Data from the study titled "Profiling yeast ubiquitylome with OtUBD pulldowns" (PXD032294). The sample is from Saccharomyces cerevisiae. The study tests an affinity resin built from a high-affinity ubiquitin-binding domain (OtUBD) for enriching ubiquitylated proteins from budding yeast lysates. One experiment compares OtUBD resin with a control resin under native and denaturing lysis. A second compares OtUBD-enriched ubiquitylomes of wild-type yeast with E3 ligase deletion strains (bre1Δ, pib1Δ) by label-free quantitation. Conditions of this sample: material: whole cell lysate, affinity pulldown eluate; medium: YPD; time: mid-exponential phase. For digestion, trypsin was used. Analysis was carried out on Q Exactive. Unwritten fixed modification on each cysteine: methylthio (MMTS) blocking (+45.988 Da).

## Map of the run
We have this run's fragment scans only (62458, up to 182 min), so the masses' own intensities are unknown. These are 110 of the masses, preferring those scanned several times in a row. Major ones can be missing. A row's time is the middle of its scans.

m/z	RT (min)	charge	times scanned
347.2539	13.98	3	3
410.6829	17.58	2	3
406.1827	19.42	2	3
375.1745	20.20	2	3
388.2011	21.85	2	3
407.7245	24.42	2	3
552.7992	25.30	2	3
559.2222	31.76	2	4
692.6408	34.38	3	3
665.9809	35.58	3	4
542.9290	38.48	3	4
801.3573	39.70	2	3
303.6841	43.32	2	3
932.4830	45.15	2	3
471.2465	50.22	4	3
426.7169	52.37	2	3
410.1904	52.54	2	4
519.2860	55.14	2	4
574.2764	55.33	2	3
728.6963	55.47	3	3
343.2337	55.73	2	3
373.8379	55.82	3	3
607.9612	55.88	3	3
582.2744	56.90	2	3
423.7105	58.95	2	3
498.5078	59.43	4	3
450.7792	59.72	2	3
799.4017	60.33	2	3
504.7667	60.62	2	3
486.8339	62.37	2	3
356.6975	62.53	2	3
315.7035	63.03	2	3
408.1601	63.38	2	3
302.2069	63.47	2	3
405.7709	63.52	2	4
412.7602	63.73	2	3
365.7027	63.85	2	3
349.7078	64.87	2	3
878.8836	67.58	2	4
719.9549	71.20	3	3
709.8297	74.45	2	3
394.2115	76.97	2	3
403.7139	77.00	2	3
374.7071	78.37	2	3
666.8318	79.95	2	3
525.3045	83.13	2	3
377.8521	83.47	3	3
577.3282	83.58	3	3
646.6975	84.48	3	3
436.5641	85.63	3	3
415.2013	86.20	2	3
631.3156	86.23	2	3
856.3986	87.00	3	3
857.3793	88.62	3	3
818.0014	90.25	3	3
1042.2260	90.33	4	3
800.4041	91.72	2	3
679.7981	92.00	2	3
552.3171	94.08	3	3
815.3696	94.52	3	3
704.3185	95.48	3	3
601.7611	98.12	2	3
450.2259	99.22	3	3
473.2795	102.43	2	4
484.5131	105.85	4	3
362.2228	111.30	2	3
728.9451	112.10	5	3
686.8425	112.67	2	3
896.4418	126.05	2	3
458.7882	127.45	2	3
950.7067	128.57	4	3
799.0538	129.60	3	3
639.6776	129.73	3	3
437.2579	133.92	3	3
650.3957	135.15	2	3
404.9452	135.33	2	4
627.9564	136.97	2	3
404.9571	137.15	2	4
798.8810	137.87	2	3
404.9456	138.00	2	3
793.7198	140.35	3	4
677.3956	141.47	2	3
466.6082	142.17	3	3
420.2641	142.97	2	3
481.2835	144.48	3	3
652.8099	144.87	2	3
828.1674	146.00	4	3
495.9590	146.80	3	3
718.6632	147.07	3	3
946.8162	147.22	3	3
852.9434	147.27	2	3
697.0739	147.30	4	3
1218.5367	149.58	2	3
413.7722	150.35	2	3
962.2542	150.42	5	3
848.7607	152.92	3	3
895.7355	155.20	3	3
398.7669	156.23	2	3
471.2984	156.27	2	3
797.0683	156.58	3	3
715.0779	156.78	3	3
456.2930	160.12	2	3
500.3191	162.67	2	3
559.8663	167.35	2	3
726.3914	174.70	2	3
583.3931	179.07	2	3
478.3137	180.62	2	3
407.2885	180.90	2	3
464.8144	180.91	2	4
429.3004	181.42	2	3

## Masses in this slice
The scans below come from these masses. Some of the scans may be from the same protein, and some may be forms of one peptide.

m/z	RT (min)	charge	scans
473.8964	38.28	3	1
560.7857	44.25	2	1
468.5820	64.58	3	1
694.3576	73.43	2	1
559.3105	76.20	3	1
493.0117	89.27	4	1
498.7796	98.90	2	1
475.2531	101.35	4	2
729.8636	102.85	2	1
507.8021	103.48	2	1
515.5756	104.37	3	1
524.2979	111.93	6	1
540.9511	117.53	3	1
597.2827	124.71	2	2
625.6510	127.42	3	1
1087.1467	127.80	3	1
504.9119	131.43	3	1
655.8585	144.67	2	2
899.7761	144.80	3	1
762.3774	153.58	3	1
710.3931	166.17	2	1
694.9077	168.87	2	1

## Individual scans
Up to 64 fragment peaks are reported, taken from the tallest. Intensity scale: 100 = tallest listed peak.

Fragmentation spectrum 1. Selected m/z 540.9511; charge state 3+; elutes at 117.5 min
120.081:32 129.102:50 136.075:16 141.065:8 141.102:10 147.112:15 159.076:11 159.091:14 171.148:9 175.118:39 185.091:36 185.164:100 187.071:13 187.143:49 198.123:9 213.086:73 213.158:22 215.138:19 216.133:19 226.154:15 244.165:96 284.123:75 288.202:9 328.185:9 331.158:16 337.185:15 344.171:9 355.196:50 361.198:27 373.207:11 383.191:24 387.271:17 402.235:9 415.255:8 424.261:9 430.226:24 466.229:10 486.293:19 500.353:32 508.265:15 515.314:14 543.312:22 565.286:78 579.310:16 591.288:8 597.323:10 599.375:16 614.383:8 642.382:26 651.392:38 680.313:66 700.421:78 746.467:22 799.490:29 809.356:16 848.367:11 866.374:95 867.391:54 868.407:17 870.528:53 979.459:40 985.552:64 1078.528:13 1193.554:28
Plausible peptides:
  LVSKDVLGEDGFWR - high
Protein: High-affinity methionine permease (MUP1, P50276)
Fragment assignments: 120.08 = F immonium | 159.09 = W immonium | 175.12 = y1 | 185.16 = a2 | 213.16 = b2 | 328.19 = internal-DVL | 331.16 = internal-SKD | 344.17 = y2-NH3 | 361.20 = y2 | 430.23 = internal-VSKD | 508.27 = y3 | 515.31 = a5 | 543.31 = b5 | 565.29 = y4 | 614.38 = a6 | 642.38 = b6 | 680.31 = y5 | 809.36 = y6 | 848.37 = y7-H2O | 866.37 = y7 | 979.46 = y8 | 1078.53 = y9 | 1193.55 = y10

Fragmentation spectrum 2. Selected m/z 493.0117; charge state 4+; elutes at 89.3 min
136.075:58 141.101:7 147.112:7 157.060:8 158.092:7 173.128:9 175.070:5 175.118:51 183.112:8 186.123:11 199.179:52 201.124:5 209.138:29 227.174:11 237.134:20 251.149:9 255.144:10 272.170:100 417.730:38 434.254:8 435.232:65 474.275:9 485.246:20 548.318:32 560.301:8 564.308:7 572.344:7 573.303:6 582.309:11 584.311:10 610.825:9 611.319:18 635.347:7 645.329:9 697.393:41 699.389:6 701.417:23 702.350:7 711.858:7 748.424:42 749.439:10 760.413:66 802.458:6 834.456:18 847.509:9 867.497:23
Plausible peptides:
  RAGEAVIHLSEGSNLYPR - high
Protein: Chitin synthase 2 (CHS2, P14180)
Fragment assignments: 136.08 = Y immonium | 158.09 = y1-NH3 | 173.13 = internal-LS-CO | 175.12 = y1 | 183.11 = internal-LS-H2O | 201.12 = internal-LS | 251.15 = internal-IH | 255.14 = y2-NH3 | 272.17 = y2 | 417.73 = b8²⁺ | 435.23 = y3 | 474.28 = b9²⁺ | 485.25 = b5 | 548.32 = y4 | 573.30 = b11-H2O²⁺ | 582.31 = b11²⁺ | 584.31 = b6 | 610.83 = b12²⁺ | 645.33 = y5-NH3 | 697.39 = b7 | 702.35 = b14-H2O²⁺ | 834.46 = b8

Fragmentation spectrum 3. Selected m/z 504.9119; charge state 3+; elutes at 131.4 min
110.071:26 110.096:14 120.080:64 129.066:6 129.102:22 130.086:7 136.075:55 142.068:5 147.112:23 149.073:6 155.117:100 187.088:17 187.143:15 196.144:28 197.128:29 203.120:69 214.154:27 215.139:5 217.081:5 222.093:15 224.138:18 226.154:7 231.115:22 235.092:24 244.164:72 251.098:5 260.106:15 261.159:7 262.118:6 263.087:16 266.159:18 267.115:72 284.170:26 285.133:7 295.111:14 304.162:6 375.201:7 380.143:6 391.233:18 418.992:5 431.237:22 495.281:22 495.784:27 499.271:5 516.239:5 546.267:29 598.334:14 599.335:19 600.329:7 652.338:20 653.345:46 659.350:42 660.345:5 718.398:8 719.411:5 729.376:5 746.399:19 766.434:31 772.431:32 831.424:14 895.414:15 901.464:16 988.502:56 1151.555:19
Plausible peptides:
  VMMYSEILDFHK - high
Protein: Mitogen-activated protein kinase HOG1 (HOG1, P32485)
Fragment assignments: 110.07 = H immonium | 120.08 = F immonium | 129.10 = y1-H2O | 130.09 = y1-NH3 | 136.08 = Y immonium | 147.11 = y1 | 203.12 = a2 | 231.12 = b2 | 266.16 = y2-H2O | 284.17 = y2 | 380.14 = internal-YSE | 431.24 = y3 | 546.27 = y4 | 659.35 = y5 | 772.43 = y6 | 901.46 = y7 | 988.50 = y8 | 1151.56 = y9

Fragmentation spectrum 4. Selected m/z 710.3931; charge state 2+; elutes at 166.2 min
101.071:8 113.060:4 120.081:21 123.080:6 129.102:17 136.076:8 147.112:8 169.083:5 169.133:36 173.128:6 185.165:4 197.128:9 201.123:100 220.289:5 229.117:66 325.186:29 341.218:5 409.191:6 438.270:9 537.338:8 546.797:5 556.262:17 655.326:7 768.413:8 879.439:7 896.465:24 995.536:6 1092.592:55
Plausible peptides:
  DIVPVQLVFCLK - high
Protein: Chitin synthase 2 (CHS2, P14180)
Fragment assignments: 101.07 = Q immonium | 120.08 = F immonium | 129.10 = y1-H2O | 147.11 = y1 | 169.13 = internal-VP-CO | 197.13 = internal-VP | 201.12 = a2 | 229.12 = b2 | 325.19 = internal-PVQ | 341.22 = internal-VQL | 409.19 = y3 | 438.27 = internal-PVQL | 537.34 = internal-PVQLV | 546.80 = y9²⁺ | 556.26 = y4 | 655.33 = y5 | 768.41 = y6 | 879.44 = y7-NH3 | 896.47 = y7 | 995.54 = y8 | 1092.59 = y9

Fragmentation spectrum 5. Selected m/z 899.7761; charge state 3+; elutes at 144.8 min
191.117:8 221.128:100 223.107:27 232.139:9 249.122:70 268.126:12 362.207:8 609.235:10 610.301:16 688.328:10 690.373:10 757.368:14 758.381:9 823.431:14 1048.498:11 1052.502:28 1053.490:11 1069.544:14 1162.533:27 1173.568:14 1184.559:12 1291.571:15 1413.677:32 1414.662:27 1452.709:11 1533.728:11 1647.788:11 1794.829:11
Plausible peptides:
  TFLSQLNVFNK(+114.04)ENYQFSSSTTK - fairly high
Protein: High-affinity methionine permease (MUP1, P50276)
Fragment assignments: 221.13 = a2 | 249.12 = b2 | 362.21 = b3 | 610.30 = y6 | 690.37 = b6 | 757.37 = y7 | 1048.50 = y9 | 1052.50 = y17-NH3²⁺ | 1162.53 = y10 | 1291.57 = y11 | 1533.73 = y12 | 1647.79 = y13 | 1794.83 = y14

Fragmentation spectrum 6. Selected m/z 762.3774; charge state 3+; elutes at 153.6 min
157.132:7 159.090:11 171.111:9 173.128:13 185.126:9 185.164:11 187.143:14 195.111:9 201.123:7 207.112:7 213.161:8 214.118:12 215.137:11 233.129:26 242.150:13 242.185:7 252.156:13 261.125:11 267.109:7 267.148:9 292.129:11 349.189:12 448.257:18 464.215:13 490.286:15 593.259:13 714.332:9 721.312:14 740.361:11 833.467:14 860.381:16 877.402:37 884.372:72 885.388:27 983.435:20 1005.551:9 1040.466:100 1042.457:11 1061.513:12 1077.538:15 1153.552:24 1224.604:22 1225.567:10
Plausible peptides:
  VNQGSLDYLAALGVYQEDMAK - high
Protein: Chitin synthase 2 (CHS2, P14180)
Fragment assignments: 157.13 = internal-LA-CO | 171.11 = internal-LG | 185.13 = internal-LA | 201.12 = y2-NH3 | 214.12 = b2 | 242.15 = internal-ALG | 292.13 = internal-YQ | 349.19 = y3 | 464.22 = y4 | 593.26 = y5 | 714.33 = b7 | 721.31 = y6 | 860.38 = b8-NH3 | 877.40 = b8 | 884.37 = y7 | 983.44 = y8 | 1040.47 = y9 | 1061.51 = b10 | 1153.55 = y10 | 1224.60 = y11

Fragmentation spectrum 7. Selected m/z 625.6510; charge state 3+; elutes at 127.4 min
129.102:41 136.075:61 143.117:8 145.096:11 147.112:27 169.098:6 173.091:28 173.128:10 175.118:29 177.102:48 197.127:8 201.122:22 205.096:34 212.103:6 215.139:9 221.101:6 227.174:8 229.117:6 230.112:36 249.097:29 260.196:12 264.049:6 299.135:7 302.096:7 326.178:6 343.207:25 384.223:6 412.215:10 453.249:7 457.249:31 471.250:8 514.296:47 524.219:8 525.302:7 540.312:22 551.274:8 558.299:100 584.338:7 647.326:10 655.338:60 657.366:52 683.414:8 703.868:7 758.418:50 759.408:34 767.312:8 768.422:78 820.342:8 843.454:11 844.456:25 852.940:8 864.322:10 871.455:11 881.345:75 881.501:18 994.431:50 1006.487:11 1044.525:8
Plausible peptides:
  DLKPSNILINENCDLK - high
Protein: Mitogen-activated protein kinase HOG1 (HOG1, P32485)
Fragment assignments: 129.10 = y1-H2O | 147.11 = y1 | 201.12 = a2 | 229.12 = b2 | 260.20 = y2 | 299.14 = internal-PSN | 412.22 = internal-PSNI | 524.22 = y4 | 525.30 = internal-PSNIL | 655.34 = b6 | 768.42 = b7 | 864.32 = y7-NH3 | 871.46 = y15-H2O²⁺ | 881.35 = y7 | 881.50 = b8 | 994.43 = y8

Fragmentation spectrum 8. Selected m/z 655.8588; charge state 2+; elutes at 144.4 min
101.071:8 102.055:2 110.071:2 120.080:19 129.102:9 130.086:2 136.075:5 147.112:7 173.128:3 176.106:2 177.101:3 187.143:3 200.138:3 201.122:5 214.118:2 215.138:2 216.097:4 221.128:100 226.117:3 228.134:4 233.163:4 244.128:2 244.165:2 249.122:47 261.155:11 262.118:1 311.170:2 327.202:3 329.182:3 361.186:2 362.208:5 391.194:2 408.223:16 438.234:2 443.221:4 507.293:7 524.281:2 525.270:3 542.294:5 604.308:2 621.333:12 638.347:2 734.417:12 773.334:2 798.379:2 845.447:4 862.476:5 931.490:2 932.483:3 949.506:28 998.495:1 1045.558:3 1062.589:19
Relative to scan 5, the neutral mass is about 1386.60 Da lighter. Shared peaks include scan 5's b2 and b3. Shifted by that mass: scan 5's y14 to 408.22 (y3 here).
Plausible peptides:
  TFLSQLNVFNK - high
Protein: High-affinity methionine permease (MUP1, P50276)
Fragment assignments: 101.07 = Q immonium | 120.08 = F immonium | 129.10 = y1-H2O | 130.09 = y1-NH3 | 147.11 = y1 | 173.13 = internal-LS-CO | 200.14 = internal-LN-CO | 201.12 = internal-LS | 214.12 = internal-NV | 216.10 = internal-SQ | 221.13 = a2 | 228.13 = internal-LN | 244.13 = y2-NH3 | 249.12 = b2 | 261.16 = y2 | 262.12 = internal-FN | 311.17 = y5²⁺ | 327.20 = internal-LNV | 329.18 = internal-LSQ | 361.19 = internal-NVF | 362.21 = b3 | 391.19 = y3-NH3 | 408.22 = y3 | 443.22 = internal-SQLN | 507.29 = y4 | 604.31 = y5-NH3 | 621.33 = y5 | 734.42 = y6 | 845.45 = y7-NH3 | 862.48 = y7 | 931.49 = y8-H2O | 932.48 = y8-NH3 | 949.51 = y8 | 1045.56 = y9-NH3 | 1062.59 = y9

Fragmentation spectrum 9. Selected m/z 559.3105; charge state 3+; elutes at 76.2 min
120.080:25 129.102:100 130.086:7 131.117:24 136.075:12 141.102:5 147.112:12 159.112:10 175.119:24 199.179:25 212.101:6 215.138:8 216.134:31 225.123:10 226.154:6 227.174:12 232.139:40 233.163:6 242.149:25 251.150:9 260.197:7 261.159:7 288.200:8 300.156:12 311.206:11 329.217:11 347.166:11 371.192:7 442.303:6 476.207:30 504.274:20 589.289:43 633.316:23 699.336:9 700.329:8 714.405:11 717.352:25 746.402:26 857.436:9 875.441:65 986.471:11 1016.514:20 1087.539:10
Plausible peptides: no reliable match

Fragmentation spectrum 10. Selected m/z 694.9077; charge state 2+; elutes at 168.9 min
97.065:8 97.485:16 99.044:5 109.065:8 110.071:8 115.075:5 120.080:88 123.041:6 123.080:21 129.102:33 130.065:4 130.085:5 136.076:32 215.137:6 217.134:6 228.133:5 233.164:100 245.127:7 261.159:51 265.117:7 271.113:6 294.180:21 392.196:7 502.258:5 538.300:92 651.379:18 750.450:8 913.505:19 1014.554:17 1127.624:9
Plausible peptides: unidentified

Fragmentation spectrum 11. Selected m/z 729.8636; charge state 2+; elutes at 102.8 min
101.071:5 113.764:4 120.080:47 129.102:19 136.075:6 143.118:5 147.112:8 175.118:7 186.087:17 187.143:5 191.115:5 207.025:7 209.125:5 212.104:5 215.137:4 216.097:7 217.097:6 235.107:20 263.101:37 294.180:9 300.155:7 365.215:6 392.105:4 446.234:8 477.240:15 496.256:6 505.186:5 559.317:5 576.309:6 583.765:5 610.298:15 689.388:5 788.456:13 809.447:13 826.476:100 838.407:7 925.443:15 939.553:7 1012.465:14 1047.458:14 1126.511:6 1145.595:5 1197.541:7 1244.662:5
Plausible peptides:
  GCGQQIPGLINNAK - high
Protein: Calnexin homolog (CNE1, P27825)
Fragment assignments: 101.07 = Q immonium | 129.10 = y1-H2O | 147.11 = y1 | 207.03 = b2 | 365.22 = y7²⁺ | 392.11 = b4 | 446.23 = y4 | 559.32 = y5 | 809.45 = y8-NH3 | 826.48 = y8 | 939.55 = y9
Probably mixed in: FDANSSDINMAFK, 2+, precursor 730.33. Ions: 263.10 = b2 | 294.18 = y2 | 496.26 = y4 | 610.30 = y5 | 838.41 = y7 | 925.44 = y8 | 1126.51 = y10

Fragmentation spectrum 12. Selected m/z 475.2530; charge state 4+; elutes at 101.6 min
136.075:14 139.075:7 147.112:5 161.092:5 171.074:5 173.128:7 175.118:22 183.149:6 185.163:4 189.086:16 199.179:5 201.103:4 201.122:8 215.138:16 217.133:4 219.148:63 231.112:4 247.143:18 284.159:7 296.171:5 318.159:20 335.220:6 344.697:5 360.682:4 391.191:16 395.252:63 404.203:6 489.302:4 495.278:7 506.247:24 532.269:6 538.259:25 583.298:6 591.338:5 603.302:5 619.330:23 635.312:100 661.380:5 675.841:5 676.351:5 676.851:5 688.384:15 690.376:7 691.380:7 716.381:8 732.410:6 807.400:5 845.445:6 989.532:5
Plausible peptides:
  FVTSLPHRDPIPFSER - fairly high
Protein: Mitogen-activated protein kinase HOG1 (HOG1, P32485)
Fragment assignments: 161.09 = internal-TS-CO | 171.07 = internal-TS-H2O | 173.13 = internal-VT-CO | 175.12 = y1 | 189.09 = internal-TS | 201.12 = internal-VT | 219.15 = a2 | 247.14 = b2 | 318.16 = y5²⁺ | 391.19 = y3 | 506.25 = internal-PHRD | 538.26 = y4 | 635.31 = y5 | 675.84 = y11²⁺ | 716.38 = internal-PHRDPI | 845.45 = y7

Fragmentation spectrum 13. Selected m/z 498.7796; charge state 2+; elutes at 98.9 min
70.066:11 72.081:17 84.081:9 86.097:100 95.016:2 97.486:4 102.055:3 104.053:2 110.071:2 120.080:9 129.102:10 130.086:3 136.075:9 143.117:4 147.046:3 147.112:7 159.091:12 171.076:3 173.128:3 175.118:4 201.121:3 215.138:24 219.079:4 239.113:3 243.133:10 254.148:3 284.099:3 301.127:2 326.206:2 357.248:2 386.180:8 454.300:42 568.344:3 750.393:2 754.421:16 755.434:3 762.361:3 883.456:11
Plausible peptides:
  IEWNPPIK - high
Protein: High-affinity methionine permease (MUP1, P50276)
Fragment assignments: 70.07 = P immonium | 84.08 = K-NH3 immonium | 86.10 = L/I immonium | 102.06 = E immonium | 129.10 = y1-H2O | 130.09 = y1-NH3 | 147.11 = y1 | 159.09 = W immonium | 215.14 = a2 | 243.13 = b2 | 301.13 = internal-WN | 357.25 = y3 | 454.30 = y4 | 568.34 = y5 | 754.42 = y6 | 883.46 = y7

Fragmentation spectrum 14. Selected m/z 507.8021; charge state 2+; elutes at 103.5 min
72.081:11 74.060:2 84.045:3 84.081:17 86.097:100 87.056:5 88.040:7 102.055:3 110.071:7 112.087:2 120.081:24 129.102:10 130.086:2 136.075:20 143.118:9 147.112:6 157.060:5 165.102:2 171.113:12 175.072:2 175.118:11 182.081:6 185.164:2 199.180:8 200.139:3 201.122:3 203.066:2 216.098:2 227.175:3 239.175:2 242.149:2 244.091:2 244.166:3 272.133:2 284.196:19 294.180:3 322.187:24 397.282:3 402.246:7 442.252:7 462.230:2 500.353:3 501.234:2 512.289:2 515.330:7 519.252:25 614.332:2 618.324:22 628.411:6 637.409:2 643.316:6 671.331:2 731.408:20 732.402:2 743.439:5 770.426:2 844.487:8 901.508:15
Plausible peptides:
  IGTDLINIR - high
Protein: Thiamine pyrophosphokinase (THI80, P35202)
Fragment assignments: 74.06 = T immonium | 86.10 = L/I immonium | 87.06 = N immonium | 88.04 = D immonium | 112.09 = R-NH3 immonium | 143.12 = a2 | 171.11 = b2 | 175.12 = y1 | 244.17 = a3 | 402.25 = y3 | 442.25 = y8-H2O²⁺ | 515.33 = y4 | 628.41 = y5 | 743.44 = y6 | 844.49 = y7 | 901.51 = y8

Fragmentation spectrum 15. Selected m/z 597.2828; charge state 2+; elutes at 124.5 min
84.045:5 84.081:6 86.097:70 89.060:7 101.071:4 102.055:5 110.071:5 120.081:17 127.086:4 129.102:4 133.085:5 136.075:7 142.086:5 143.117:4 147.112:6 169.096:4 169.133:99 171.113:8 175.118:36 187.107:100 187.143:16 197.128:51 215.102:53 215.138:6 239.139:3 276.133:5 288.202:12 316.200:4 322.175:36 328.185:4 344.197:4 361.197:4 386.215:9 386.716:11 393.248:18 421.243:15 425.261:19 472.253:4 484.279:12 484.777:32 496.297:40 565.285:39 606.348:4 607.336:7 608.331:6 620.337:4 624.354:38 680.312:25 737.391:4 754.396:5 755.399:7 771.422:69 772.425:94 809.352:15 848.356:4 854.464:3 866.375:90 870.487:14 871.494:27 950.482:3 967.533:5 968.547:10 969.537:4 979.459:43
Against scan 1, this peptide measures about 427.28 Da lighter. Shared peaks include scan 1's y1, y2, y4, y5, y6, y7 and y8. Moved by the same mass: that scan's b6 to 215.10 (b2 here).
Plausible peptides:
  DVLGEDGFWR - high
Protein: High-affinity methionine permease (MUP1, P50276)
Fragment assignments: 84.05 = E-H2O immonium | 86.10 = L/I immonium | 102.06 = E immonium | 120.08 = F immonium | 175.12 = y1 | 187.11 = a2 | 215.10 = b2 | 328.19 = b3 | 361.20 = y2 | 565.29 = y4 | 680.31 = y5 | 809.35 = y6 | 866.38 = y7 | 979.46 = y8

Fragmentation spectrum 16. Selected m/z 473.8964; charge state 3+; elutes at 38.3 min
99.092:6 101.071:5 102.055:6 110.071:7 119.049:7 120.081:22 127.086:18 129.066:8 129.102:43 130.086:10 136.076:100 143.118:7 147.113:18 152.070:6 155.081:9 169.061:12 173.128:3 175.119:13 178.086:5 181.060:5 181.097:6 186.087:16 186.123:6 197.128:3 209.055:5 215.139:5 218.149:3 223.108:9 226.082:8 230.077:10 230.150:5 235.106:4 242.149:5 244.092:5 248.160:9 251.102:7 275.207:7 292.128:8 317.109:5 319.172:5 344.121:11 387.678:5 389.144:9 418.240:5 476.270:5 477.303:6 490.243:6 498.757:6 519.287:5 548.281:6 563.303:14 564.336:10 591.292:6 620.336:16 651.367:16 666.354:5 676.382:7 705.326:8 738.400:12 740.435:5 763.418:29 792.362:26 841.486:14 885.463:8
Plausible peptides:
  ENYQFSSSTTKK - high
Protein: High-affinity methionine permease (MUP1, P50276)
Fragment assignments: 101.07 = Q immonium | 102.06 = a1 | 120.08 = F immonium | 129.10 = y1-H2O | 130.09 = y1-NH3 | 136.08 = Y immonium | 147.11 = y1 | 226.08 = b2-H2O | 230.15 = y4-H2O²⁺ | 244.09 = b2 | 275.21 = y2 | 389.14 = b3-H2O | 477.30 = y4 | 498.76 = y9-NH3²⁺ | 564.34 = y5 | 651.37 = y6 | 738.40 = y7 | 885.46 = y8

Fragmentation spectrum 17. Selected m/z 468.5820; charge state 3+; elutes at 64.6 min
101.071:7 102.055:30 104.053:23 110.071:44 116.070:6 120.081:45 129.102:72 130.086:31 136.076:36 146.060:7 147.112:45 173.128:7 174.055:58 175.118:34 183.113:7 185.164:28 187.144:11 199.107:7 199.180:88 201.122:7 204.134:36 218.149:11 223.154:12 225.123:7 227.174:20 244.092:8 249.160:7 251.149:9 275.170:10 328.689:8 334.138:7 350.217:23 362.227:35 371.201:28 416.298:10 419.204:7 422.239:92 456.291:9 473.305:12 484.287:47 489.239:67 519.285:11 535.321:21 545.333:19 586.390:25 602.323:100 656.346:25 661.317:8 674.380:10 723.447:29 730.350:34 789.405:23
Plausible peptides:
  VRDLMDEELRK - high
Protein: Exosome complex component SKI6 (SKI6, P46948)
Fragment assignments: 102.06 = E immonium | 104.05 = M immonium | 120.08 = b2-NH3²⁺ | 129.10 = y1-H2O | 130.09 = y1-NH3 | 147.11 = y1 | 328.69 = y5-H2O²⁺ | 371.20 = b3 | 416.30 = y3 | 456.29 = a4 | 484.29 = b4 | 545.33 = y4 | 674.38 = y5 | 730.35 = b6 | 789.41 = y6

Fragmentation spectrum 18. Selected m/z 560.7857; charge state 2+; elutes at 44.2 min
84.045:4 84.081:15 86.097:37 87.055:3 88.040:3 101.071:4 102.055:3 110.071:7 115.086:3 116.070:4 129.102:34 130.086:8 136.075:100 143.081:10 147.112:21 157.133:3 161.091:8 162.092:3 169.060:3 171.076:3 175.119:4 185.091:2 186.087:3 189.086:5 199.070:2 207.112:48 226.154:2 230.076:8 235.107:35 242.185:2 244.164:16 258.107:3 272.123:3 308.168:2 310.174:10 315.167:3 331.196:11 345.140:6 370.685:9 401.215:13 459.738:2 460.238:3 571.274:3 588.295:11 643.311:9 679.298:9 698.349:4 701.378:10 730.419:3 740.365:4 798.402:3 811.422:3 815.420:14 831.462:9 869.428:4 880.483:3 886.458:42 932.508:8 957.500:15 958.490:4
Plausible peptides:
  YAANLQESPK - high
Protein: Chitin synthase 2 (CHS2, P14180)
Fragment assignments: 84.05 = E-H2O immonium | 84.08 = K-NH3 immonium | 86.10 = L/I immonium | 87.06 = N immonium | 101.07 = Q immonium | 102.06 = E immonium | 115.09 = internal-AA-CO | 129.10 = y1-H2O | 130.09 = y1-NH3 | 136.08 = Y immonium | 143.08 = internal-AA | 147.11 = y1 | 185.09 = internal-SP | 186.09 = internal-AN | 207.11 = a2 | 226.15 = y2-H2O | 235.11 = b2 | 244.16 = y2 | 258.11 = internal-QE | 331.20 = y3 | 345.14 = internal-QES | 460.24 = y4 | 571.27 = y5-NH3 | 588.30 = y5 | 643.31 = b6-H2O | 701.38 = y6 | 798.40 = y7-NH3 | 815.42 = y7 | 869.43 = y8-NH3 | 886.46 = y8 | 957.50 = y9
Probably mixed in: STTTGHLIYK, 2+, precursor 560.80. Ions: 189.09 = b2 | 310.17 = y2 | 730.42 = y6 | 811.42 = b8 | 831.46 = y7 | 932.51 = y8

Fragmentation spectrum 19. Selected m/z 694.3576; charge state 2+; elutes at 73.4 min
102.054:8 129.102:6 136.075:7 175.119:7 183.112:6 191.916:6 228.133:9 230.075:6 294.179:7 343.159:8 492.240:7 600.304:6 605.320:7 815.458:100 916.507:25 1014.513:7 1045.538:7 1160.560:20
Plausible peptides:
  LNDETPIITSER - high
Protein: F-box protein SKP2 (SKP2, P42843)
Fragment assignments: 102.05 = E immonium | 175.12 = y1 | 228.13 = b2 | 230.08 = internal-ND | 343.16 = b3 | 492.24 = y4 | 605.32 = y5 | 815.46 = y7 | 916.51 = y8 | 1045.54 = y9 | 1160.56 = y10

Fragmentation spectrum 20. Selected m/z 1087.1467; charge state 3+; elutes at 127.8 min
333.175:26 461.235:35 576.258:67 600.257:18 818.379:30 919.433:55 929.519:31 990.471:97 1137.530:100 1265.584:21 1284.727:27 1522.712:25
Plausible peptides:
  EVSNSTVDADNGASDFEAGQQFATELDQGEK - fairly high
Protein: High-affinity methionine permease (MUP1, P50276)
Fragment assignments: 333.18 = y3 | 461.24 = y4 | 576.26 = y5 | 600.26 = b6-H2O | 818.38 = y7 | 919.43 = y8 | 990.47 = y9 | 1137.53 = y10 | 1265.58 = y11

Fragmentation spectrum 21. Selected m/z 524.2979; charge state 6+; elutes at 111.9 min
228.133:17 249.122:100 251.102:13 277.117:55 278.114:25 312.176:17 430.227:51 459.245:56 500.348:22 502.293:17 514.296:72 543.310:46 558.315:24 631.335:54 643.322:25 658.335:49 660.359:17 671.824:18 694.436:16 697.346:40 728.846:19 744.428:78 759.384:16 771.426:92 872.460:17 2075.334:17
Plausible peptides: unidentified

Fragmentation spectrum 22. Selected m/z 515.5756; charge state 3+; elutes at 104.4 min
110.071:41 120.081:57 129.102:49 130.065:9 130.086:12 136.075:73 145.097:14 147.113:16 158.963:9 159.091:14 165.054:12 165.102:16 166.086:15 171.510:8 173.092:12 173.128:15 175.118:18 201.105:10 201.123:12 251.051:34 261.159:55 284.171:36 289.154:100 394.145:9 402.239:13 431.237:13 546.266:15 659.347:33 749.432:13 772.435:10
Compared with scan 3, the neutral mass is about 31.99 Da heavier. Shared peaks include that scan's y1, y2, y3, y4, y5 and y6.
Plausible peptides:
  VM(+15.99)M(+15.99)YSEILDFHK - high
Protein: Mitogen-activated protein kinase HOG1 (HOG1, P32485)
Fragment assignments: 110.07 = H immonium | 120.08 = F immonium | 129.10 = y1-H2O | 130.09 = y1-NH3 | 136.08 = Y immonium | 147.11 = y1 | 284.17 = y2 | 394.15 = b3 | 431.24 = y3 | 546.27 = y4 | 659.35 = y5 | 772.44 = y6

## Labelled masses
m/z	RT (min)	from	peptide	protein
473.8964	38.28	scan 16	ENYQFSSSTTKK	MUP1
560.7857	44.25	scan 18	YAANLQESPK	CHS2
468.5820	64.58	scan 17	VRDLMDEELRK	SKI6
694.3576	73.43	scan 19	LNDETPIITSER	SKP2
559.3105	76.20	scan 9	no label	-
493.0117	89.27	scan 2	RAGEAVIHLSEGSNLYPR	CHS2
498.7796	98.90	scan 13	IEWNPPIK	MUP1
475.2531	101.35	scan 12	FVTSLPHRDPIPFSER	HOG1
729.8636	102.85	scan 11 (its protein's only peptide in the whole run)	GCGQQIPGLINNAK	CNE1 (rests on one peptide)
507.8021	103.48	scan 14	IGTDLINIR	THI80
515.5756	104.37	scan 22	VM(+15.99)M(+15.99)YSEILDFHK	HOG1
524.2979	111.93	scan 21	no label	-
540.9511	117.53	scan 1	LVSKDVLGEDGFWR	MUP1
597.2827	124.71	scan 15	DVLGEDGFWR	MUP1
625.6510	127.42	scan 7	DLKPSNILINENCDLK	HOG1
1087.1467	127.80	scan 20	EVSNSTVDADNGASDFEAGQQFATELDQGEK	MUP1
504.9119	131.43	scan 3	VMMYSEILDFHK	HOG1
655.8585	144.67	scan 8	TFLSQLNVFNK	MUP1
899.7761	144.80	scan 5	TFLSQLNVFNK(+114.04)ENYQFSSSTTK	MUP1
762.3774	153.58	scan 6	VNQGSLDYLAALGVYQEDMAK	CHS2
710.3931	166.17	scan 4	DIVPVQLVFCLK	CHS2
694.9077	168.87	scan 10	no label	-

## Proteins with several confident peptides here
- Scans 1, 5, 8, 13, 15, 16 and 20: 7 peptides of High-affinity methionine permease (MUP1, P50276). These scans cover residues 6-59, 447-454 and 523-536 of its 574 residues.
- Scans 2, 4, 6 and 18: 4 peptides of Chitin synthase 2 (CHS2, P14180). These scans cover residues 93-120, 349-369 and 400-411 of its 963 residues.
- Scans 3, 7, 12 and 22: 3 peptides of Mitogen-activated protein kinase HOG1 (HOG1, P32485). These scans cover residues 144-159, 252-267 and 334-345 of its 435 residues.